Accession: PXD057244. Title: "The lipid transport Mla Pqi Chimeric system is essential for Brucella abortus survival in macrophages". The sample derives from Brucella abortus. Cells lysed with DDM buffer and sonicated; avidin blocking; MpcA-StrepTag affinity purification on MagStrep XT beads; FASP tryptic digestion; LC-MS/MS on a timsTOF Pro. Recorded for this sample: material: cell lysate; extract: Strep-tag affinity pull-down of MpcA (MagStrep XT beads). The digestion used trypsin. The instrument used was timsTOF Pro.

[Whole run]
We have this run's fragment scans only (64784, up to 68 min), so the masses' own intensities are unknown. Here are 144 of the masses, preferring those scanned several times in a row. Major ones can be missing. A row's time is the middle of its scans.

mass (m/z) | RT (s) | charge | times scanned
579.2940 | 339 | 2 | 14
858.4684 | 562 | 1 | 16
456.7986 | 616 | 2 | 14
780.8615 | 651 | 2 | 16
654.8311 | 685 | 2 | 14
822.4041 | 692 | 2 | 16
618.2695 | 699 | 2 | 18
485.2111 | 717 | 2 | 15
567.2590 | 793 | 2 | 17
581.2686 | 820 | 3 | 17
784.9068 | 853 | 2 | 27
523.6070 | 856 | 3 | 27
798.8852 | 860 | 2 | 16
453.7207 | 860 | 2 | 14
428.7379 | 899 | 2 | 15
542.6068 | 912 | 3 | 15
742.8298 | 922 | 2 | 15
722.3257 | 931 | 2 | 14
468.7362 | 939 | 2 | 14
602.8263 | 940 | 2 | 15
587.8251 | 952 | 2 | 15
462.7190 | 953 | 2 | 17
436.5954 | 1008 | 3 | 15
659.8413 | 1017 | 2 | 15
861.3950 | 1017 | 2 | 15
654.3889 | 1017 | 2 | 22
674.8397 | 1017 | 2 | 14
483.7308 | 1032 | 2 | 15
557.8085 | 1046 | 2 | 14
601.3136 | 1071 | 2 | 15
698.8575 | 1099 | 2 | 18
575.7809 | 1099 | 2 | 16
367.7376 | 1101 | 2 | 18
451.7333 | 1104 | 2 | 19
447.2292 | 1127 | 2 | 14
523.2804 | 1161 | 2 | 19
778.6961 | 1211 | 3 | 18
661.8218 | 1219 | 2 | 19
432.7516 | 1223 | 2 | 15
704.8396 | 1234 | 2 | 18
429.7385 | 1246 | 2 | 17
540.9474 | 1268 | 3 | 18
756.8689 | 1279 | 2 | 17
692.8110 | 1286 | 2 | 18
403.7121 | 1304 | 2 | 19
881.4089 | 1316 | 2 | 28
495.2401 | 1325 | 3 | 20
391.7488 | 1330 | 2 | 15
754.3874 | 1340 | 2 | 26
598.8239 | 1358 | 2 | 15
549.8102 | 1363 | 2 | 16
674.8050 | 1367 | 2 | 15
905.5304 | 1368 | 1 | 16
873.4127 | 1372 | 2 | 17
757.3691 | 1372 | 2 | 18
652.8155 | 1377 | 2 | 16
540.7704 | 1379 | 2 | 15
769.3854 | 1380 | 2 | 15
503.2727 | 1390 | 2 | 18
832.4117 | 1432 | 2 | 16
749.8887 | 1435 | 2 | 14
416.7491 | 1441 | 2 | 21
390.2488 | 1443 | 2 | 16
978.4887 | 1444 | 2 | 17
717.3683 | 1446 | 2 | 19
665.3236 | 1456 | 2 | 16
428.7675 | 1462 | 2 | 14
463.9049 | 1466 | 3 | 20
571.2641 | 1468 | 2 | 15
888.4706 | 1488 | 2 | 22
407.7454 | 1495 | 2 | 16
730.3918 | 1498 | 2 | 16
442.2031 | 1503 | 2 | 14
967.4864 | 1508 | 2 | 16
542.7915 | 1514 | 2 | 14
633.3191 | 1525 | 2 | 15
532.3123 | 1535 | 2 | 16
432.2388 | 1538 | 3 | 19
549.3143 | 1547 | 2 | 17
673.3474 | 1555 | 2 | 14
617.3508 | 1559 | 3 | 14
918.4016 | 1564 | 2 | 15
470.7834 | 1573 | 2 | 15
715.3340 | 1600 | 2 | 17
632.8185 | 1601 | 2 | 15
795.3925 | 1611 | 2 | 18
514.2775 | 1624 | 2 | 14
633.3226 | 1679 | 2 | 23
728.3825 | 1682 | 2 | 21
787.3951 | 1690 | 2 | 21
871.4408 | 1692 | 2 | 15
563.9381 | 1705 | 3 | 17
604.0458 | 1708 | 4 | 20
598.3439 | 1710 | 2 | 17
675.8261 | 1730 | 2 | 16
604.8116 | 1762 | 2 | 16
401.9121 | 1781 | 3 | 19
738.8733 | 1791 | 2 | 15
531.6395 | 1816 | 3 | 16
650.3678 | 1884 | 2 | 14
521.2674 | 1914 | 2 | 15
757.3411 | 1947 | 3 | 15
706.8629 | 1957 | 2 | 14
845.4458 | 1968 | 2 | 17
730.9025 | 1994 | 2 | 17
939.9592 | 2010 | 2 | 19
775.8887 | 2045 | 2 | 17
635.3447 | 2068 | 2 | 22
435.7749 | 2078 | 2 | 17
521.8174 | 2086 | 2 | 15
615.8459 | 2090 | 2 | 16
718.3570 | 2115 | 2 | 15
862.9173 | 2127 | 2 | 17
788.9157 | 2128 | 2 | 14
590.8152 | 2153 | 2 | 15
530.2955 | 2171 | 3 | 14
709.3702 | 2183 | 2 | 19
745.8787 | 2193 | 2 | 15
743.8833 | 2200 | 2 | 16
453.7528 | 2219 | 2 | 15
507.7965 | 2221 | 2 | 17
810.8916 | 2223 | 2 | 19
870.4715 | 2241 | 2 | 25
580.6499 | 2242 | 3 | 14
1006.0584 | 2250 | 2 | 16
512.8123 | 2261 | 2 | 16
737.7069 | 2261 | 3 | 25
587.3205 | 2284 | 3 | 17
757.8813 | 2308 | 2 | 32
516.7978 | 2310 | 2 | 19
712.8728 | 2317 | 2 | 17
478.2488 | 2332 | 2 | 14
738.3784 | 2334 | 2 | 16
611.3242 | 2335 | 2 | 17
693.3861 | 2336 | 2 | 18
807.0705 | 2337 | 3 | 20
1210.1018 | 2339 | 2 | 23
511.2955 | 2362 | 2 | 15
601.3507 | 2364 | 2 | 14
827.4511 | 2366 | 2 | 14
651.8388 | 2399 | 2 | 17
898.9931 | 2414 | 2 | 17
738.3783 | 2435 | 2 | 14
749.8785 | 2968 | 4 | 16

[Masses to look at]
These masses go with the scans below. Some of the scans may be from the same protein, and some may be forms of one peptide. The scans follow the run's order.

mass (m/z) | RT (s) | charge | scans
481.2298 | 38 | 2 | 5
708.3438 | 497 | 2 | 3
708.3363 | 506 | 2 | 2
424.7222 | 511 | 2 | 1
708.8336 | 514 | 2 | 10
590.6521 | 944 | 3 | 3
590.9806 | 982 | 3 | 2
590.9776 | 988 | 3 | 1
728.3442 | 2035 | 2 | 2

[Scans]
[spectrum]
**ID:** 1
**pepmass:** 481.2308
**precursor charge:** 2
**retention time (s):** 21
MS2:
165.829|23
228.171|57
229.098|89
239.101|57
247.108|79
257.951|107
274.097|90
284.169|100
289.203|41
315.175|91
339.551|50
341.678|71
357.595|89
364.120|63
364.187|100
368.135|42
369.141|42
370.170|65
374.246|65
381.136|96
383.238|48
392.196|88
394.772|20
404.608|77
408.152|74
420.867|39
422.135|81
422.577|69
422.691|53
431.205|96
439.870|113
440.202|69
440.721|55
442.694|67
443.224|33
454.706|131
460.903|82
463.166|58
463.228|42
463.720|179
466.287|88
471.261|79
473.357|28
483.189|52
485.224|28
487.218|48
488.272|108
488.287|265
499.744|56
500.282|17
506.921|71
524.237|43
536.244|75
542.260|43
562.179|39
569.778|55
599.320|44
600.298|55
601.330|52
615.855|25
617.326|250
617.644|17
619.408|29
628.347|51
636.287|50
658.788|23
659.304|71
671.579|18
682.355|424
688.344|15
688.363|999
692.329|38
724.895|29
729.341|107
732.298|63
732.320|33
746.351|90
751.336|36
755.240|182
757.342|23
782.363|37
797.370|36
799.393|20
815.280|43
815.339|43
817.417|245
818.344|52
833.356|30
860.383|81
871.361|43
Candidates:
* GSEAENGAVK	confident
Protein: Probable peptidyl-prolyl cis-trans isomerase (ppi, Q57D43)
Ion assignments:
228.171,y(2)-H2O
374.246,y(4)
471.261,y(5)-NH3
488.287,y(5)
599.320,y(6)-H2O
600.298,y(6)-NH3
617.326,y(6)
688.363,y(7)
799.393,y(8)-H2O
815.339,b(9)
817.417,y(8)

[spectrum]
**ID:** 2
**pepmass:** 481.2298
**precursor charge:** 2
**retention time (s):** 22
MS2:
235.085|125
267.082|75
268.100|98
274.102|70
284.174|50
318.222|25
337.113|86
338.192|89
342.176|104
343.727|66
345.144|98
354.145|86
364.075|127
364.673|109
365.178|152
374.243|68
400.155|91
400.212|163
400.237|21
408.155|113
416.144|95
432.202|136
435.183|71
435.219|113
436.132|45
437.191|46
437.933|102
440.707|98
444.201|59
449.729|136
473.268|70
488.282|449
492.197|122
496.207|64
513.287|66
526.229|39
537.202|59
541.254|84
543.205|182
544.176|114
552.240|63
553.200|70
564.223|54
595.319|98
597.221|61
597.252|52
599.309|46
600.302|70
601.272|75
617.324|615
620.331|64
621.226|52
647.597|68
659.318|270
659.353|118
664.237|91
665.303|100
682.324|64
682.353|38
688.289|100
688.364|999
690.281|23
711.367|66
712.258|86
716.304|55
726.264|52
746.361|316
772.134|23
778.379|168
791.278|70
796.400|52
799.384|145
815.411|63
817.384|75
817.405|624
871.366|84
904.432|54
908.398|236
The same precursor as scan 1 and at about the same time. The peaks in common include scan 1's y(4), y(5), y(6), y(7) and y(8).
Candidates:
* GSEAENGAVK	probable
Protein: Probable peptidyl-prolyl cis-trans isomerase (ppi, Q57D43)
Ion assignments:
274.102,b(3)
342.176,int. NGAV
345.144,b(4)
374.243,y(4)
444.201,y(9)-NH3++
488.282,y(5)
599.309,y(6)-H2O
600.302,y(6)-NH3
617.324,y(6)
688.364,y(7)
799.384,y(8)-H2O
817.405,y(8)
904.432,y(9)

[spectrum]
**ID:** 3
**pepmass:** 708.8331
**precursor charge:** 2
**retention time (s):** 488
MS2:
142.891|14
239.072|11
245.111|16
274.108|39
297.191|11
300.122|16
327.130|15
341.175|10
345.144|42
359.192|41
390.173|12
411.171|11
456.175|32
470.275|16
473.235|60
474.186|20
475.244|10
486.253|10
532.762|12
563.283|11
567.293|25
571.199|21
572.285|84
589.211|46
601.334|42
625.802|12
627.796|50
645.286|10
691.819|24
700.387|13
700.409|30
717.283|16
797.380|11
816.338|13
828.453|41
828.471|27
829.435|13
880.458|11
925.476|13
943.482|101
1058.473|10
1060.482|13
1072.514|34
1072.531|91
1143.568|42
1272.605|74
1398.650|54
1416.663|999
Against scan 1, the neutral mass is about 455.20 Da heavier. Moved by the same mass: that scan's y(5) to 943.482 (y(9) here), y(6) to 1072.531 (y(10) here), y(7) to 1143.568 (y(11) here), y(8) to 1272.605 (y(12) here).
Candidates:
* GSEAEN[Deamidated]GAVKNPDK	confident
Protein: Probable peptidyl-prolyl cis-trans isomerase (ppi, Q57D43)
Ion assignments:
245.111,y(2)-NH3
274.108,b(3)
327.130,b(4)-H2O
345.144,b(4)
359.192,y(3)
456.175,b(5)-H2O
473.235,y(4)
474.186,b(5)
563.283,y(11)-H2O++
571.199,b(6)-H2O
572.285,y(11)++
589.211,b(6)
601.334,y(5)
627.796,y(12)-H2O++
700.409,y(6)
717.283,b(8)
816.338,b(9)
828.453,y(8)
925.476,y(9)-H2O
943.482,y(9)
1058.473,b(11)
1072.531,y(10)
1143.568,y(11)
1272.605,y(12)
1416.663,precursor

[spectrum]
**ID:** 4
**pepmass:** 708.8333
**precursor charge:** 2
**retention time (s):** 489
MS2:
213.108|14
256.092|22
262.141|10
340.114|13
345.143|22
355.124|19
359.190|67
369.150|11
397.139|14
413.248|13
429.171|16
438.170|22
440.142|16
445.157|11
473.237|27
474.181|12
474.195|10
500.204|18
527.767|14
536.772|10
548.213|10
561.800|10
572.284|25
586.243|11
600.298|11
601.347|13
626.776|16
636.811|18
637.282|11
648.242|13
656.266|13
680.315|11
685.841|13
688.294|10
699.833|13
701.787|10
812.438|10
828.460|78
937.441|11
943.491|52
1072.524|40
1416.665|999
Same precursor as scan 3 and at about the same time. Recurring here: that scan's b(4), b(5), y(3), y(4), y(8), y(9), y(10) and y(11)++.
Candidates:
* GSEAEN[Deamidated]GAVKNPDK	confident
Protein: Probable peptidyl-prolyl cis-trans isomerase (ppi, Q57D43)
Ion assignments:
256.092,b(3)-H2O
262.141,y(2)
345.143,b(4)
359.190,y(3)
445.157,int. EAEN[Deamidated]
473.237,y(4)
474.181,b(5)
527.767,y(10)-H2O++
536.772,y(10)++
572.284,y(11)++
626.776,b(13)-H2O++
636.811,y(12)++
680.315,y(13)++
699.833,precursor-H2O++
828.460,y(8)
943.491,y(9)
1072.524,y(10)
1416.665,precursor

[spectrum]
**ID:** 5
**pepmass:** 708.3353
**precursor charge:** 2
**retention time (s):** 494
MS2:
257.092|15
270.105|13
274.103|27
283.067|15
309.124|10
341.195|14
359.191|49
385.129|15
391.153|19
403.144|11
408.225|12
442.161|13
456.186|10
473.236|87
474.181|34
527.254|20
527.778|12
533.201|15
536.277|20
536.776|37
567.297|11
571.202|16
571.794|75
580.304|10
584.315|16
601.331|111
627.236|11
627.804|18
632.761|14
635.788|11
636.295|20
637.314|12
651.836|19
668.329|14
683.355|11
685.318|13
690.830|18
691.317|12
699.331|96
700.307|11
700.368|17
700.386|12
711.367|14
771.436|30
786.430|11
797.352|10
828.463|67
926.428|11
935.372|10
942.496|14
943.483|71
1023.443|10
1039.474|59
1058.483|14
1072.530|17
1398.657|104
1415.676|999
Relative to scan 3, the neutral mass is about 1.00 Da lighter. Recurring here: that scan's b(3), b(5), y(3), y(4), y(5) and y(8). Shifted by that mass, divided by the ion's charge: that scan's y(9) to 942.496, y(11)++ to 571.794.
Candidates:
* GSEAENGAVKNPDK	probable
Protein: Probable peptidyl-prolyl cis-trans isomerase (ppi, Q57D43)
Ion assignments:
274.103,b(3)
359.191,y(3)
473.236,y(4)
474.181,b(5)
536.277,y(10)++
571.202,b(6)-NH3
571.794,y(11)++
601.331,y(5)
627.236,b(7)-H2O
627.804,y(12)-NH3++
699.331,precursor-H2O++
771.436,y(7)
797.352,b(9)-H2O
828.463,y(8)
926.428,b(10)-NH3
942.496,y(9)
1039.474,b(11)-H2O
1415.676,precursor

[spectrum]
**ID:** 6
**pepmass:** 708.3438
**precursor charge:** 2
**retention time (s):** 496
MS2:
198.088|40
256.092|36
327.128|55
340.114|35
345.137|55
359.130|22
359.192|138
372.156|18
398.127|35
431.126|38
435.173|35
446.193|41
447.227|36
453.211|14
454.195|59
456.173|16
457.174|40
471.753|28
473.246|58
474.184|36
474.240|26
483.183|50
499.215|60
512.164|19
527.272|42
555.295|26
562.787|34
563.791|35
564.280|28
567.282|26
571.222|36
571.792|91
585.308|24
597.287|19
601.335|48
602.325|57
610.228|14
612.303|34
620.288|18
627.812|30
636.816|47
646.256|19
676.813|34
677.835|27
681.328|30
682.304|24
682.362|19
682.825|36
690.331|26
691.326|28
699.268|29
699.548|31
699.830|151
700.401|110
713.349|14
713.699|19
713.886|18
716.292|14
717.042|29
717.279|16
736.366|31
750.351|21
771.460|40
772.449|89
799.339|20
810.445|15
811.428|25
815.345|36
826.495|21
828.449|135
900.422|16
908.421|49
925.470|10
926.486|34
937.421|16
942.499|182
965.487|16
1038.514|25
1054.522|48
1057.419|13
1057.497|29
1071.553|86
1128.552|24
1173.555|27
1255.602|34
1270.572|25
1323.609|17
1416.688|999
The same precursor as scan 5 and at about the same time. The peaks in common include that scan's b(5), y(3), y(5), y(8), y(9) and y(11)++.
Candidates:
* GSEAENGAVKNPDK	confident
Protein: Probable peptidyl-prolyl cis-trans isomerase (ppi, Q57D43)
Ion assignments:
256.092,b(3)-H2O
327.128,b(4)-H2O
345.137,b(4)
359.192,y(3)
456.173,b(5)-H2O
471.753,y(9)++
474.184,b(5)
527.272,y(10)-H2O++
562.787,y(11)-H2O++
571.792,y(11)++
601.335,y(5)
627.812,y(12)-NH3++
699.268,b(8)-NH3
699.830,precursor-NH3++
700.401,y(6)
716.292,b(8)
810.445,y(8)-H2O
811.428,y(8)-NH3
815.345,b(9)
828.449,y(8)
925.470,y(9)-NH3
942.499,y(9)
1054.522,y(10)-NH3
1057.497,b(11)
1071.553,y(10)

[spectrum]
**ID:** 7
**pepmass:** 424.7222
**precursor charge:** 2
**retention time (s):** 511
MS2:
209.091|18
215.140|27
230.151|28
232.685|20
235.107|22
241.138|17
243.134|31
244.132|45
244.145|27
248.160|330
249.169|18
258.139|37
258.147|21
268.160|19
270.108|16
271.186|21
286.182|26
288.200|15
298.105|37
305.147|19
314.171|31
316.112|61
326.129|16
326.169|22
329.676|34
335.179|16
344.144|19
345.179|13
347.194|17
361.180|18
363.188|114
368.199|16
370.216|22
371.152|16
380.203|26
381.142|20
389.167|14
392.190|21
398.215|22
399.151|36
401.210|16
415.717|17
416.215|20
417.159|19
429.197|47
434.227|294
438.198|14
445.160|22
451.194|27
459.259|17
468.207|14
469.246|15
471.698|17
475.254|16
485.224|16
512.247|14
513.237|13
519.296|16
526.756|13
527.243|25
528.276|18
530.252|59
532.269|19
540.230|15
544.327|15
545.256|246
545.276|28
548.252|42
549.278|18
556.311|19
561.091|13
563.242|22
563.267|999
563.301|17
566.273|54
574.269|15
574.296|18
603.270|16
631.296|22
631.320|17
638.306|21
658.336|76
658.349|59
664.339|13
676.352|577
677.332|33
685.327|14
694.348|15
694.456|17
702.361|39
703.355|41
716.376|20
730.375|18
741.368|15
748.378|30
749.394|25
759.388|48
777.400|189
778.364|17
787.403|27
Candidates:
* ATIEADTK	confident
Protein: Probable peptidyl-prolyl cis-trans isomerase (ppi, Q57D43)
Ion assignments:
215.140,int. TI
230.151,y(2)-H2O
243.134,int. IE
248.160,y(2)
298.105,int. EAD-H2O
314.171,int. IEA
316.112,int. EAD
329.676,y(6)-H2O++
345.179,y(3)-H2O
363.188,y(3)
415.717,precursor-H2O++
416.215,y(4)-H2O
417.159,int. EADT
429.197,int. IEAD
434.227,y(4)
545.256,y(5)-H2O
563.267,y(5)
658.336,y(6)-H2O
676.352,y(6)
759.388,y(7)-H2O
777.400,y(7)

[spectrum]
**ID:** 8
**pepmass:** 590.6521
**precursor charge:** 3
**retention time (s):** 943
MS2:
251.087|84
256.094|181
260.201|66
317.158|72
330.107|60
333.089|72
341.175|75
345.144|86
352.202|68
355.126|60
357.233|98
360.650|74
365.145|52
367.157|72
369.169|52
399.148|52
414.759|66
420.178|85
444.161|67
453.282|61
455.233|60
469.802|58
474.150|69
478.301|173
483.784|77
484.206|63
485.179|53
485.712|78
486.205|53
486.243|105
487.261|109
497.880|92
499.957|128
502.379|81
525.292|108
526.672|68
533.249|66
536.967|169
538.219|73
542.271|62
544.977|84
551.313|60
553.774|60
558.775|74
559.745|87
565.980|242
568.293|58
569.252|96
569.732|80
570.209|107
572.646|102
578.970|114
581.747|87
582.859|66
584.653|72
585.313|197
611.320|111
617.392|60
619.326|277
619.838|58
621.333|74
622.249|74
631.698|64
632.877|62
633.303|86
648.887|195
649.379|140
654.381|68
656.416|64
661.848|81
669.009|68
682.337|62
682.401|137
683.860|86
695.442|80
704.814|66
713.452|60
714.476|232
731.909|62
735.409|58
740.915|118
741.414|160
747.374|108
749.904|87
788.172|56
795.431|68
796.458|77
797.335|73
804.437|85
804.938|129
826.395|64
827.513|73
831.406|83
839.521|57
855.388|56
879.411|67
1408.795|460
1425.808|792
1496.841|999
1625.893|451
Relative to scan 6, this peptide measures about 354.26 Da heavier. Recurring here: scan 6's b(4). Moved by the same mass, divided by the ion's charge: that scan's y(3) to 713.452 (y(6) here), y(9)++ to 648.887 (y(12)++ here), y(10) to 1425.808 (y(13) here).
Candidates:
* GSEAENGAVKNPDKIIK	confident
Protein: Probable peptidyl-prolyl cis-trans isomerase (ppi, Q57D43)
Ion assignments:
256.094,b(3)-H2O
260.201,y(2)
345.144,b(4)
357.233,y(6)++
478.301,y(8)++
569.252,b(12)-NH3++
570.209,b(6)-H2O
582.859,y(11)-H2O++
584.653,precursor-H2O+++
648.887,y(12)++
695.442,y(6)-H2O
713.452,y(6)
747.374,b(15)-NH3++
797.335,b(9)-H2O
804.437,y(15)-H2O++
804.938,y(15)-NH3++
827.513,y(7)
1408.795,y(13)-NH3
1425.808,y(13)
1496.841,y(14)
1625.893,y(15)

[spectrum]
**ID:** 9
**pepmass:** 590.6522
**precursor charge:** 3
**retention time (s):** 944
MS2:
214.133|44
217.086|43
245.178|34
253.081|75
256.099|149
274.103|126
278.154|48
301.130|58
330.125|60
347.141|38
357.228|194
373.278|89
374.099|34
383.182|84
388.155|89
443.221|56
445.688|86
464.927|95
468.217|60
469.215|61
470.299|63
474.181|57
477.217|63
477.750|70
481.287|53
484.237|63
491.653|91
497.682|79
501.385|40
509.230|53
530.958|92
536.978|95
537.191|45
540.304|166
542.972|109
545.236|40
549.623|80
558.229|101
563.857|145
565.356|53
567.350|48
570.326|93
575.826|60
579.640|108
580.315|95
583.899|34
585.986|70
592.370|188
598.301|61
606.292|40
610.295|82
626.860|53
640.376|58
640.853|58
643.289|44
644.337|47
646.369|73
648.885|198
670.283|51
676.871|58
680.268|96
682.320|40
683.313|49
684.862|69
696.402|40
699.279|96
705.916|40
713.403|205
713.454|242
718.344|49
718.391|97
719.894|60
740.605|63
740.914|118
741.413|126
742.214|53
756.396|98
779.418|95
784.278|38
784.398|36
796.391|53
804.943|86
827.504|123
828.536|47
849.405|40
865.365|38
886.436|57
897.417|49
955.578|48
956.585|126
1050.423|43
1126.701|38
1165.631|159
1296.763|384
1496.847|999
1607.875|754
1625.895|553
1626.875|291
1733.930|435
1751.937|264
The same precursor as scan 8 and at about the same time. Shared peaks include that scan's y(6), y(6)++, y(7), y(12)++, y(14) and y(15).
Candidates:
* GSEAENGAVKNPDKIIK	confident
Protein: Probable peptidyl-prolyl cis-trans isomerase (ppi, Q57D43)
Ion assignments:
274.103,b(3)
357.228,y(6)++
373.278,y(3)
470.299,int. DKII
474.181,b(5)
501.385,y(4)
567.350,int. PDKII
640.376,y(12)-NH3++
648.885,y(12)++
713.403,y(13)++
713.454,y(6)
804.943,y(15)-NH3++
827.504,y(7)
955.578,y(8)
1296.763,y(12)
1496.847,y(14)
1607.875,y(15)-H2O
1625.895,y(15)

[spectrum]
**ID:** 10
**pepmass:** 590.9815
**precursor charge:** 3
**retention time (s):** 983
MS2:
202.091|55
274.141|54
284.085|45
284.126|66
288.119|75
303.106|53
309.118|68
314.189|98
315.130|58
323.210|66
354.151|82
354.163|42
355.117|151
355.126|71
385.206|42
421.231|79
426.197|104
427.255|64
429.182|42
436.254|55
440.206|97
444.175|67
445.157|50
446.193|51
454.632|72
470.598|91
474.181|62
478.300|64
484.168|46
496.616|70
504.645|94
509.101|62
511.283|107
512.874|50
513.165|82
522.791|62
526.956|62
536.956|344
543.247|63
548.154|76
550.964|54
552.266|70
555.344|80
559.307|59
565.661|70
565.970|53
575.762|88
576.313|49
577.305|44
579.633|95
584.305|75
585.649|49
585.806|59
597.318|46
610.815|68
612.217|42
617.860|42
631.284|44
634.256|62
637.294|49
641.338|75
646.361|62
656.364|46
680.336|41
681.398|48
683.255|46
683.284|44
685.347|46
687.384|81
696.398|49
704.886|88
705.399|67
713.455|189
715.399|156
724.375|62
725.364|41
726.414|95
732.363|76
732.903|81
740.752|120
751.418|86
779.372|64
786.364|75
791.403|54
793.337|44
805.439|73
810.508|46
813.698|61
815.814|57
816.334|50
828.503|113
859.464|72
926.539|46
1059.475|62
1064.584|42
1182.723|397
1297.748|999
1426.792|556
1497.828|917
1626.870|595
Candidates:
* GSEAEN[Deamidated]GAVKNPDKIIK	unlikely
Protein: Probable peptidyl-prolyl cis-trans isomerase (ppi, Q57D43), if the peptide is right
Ion assignments:
288.119,int. SEA
445.157,int. EAEN[Deamidated]
474.181,b(5)
478.300,y(8)++
704.886,y(13)-H2O++
713.455,y(6)
816.334,b(9)
1182.723,y(11)
1297.748,y(12)
1426.792,y(13)
1497.828,y(14)
1626.870,y(15)

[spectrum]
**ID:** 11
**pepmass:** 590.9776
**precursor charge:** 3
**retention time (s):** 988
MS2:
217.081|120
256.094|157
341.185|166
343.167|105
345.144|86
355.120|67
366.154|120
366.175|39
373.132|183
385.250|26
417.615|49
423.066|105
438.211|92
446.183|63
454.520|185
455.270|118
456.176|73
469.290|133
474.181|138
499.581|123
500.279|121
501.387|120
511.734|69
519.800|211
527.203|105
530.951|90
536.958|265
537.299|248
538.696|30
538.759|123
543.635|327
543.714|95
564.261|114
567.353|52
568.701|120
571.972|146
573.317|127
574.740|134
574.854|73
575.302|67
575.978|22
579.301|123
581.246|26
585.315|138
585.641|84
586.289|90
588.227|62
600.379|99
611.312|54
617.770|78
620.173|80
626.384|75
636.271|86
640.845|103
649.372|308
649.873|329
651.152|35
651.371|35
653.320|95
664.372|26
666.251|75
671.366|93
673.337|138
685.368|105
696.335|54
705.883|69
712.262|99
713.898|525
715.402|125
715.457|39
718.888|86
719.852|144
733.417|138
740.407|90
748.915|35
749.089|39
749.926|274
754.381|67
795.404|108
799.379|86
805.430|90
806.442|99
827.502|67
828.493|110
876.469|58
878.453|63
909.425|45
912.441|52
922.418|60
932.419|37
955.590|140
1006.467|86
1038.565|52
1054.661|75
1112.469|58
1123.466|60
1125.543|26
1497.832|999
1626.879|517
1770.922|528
Candidates:
* GSEAEN[Deamidated]GAVKNPDKIIK	possible
Protein: Probable peptidyl-prolyl cis-trans isomerase (ppi, Q57D43), if the peptide is right
Ion assignments:
256.094,b(3)-H2O
345.144,b(4)
456.176,b(5)-H2O
469.290,y(8)-H2O++
474.181,b(5)
567.353,int. PDKII
571.972,y(16)+++
585.315,precursor-NH3+++
649.372,y(12)++
649.873,y(12)++ iso1
713.898,y(13)++
740.407,y(14)-H2O++
805.430,y(15)-NH3++
827.502,y(7)
955.590,y(8)
1054.661,y(9)
1497.832,y(14)
1626.879,y(15)
1770.922,precursor

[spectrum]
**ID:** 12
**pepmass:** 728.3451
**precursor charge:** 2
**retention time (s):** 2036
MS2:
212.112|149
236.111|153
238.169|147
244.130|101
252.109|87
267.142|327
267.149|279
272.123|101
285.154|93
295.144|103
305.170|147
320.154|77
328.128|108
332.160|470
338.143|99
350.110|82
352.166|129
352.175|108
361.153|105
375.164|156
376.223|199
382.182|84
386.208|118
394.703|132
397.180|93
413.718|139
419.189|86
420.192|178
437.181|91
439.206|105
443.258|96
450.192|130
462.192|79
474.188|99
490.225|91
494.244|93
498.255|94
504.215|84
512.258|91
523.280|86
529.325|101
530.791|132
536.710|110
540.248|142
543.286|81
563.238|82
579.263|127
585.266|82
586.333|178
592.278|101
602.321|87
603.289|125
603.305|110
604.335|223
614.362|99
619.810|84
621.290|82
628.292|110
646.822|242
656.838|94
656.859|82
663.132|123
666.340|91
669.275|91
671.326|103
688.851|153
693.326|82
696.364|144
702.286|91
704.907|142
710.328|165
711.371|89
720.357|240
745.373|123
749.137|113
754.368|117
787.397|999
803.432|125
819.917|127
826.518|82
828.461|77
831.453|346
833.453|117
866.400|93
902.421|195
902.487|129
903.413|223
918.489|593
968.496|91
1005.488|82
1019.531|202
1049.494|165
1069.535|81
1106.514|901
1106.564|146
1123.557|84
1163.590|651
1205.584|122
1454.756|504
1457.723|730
Candidates:
* YSVGFDPVTEADR	confident
Protein: Histidinol-phosphatase (BruAb2_0045, Q57A38)
Ion assignments:
244.130,int. SVG
332.160,b(3)-H2O
490.225,y(4)
498.255,int. PVTEA
603.289,y(11)++
646.822,y(12)++
669.275,b(6)
787.397,y(7)
902.421,y(8)
1049.494,y(9)
1106.514,y(10)
1205.584,y(11)

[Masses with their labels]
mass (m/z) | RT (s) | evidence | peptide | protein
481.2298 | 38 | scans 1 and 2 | GSEAENGAVK | ppi
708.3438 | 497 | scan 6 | GSEAENGAVKNPDK | ppi
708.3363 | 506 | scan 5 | GSEAENGAVKNPDK | ppi
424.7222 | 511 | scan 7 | ATIEADTK | ppi
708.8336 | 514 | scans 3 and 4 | GSEAEN[Deamidated]GAVKNPDK | ppi
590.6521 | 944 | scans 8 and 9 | GSEAENGAVKNPDKIIK | ppi
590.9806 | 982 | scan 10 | GSEAEN[Deamidated]GAVKNPDKIIK (only a guess) | ppi, if the peptide is right
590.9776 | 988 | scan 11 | GSEAEN[Deamidated]GAVKNPDKIIK (only a guess) | ppi, if the peptide is right
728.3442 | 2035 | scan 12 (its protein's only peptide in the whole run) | YSVGFDPVTEADR | Histidinol-phosphatase (Q57A38) (rests on one peptide)

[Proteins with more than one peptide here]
- Scans 1, 2, 3, 4, 5, 6, 7, 8 and 9: 4 peptides of Probable peptidyl-prolyl cis-trans isomerase (ppi, Q57D43). These scans cover residues 172-196 of its 196 residues. Scans 10 and 11 may belong here too.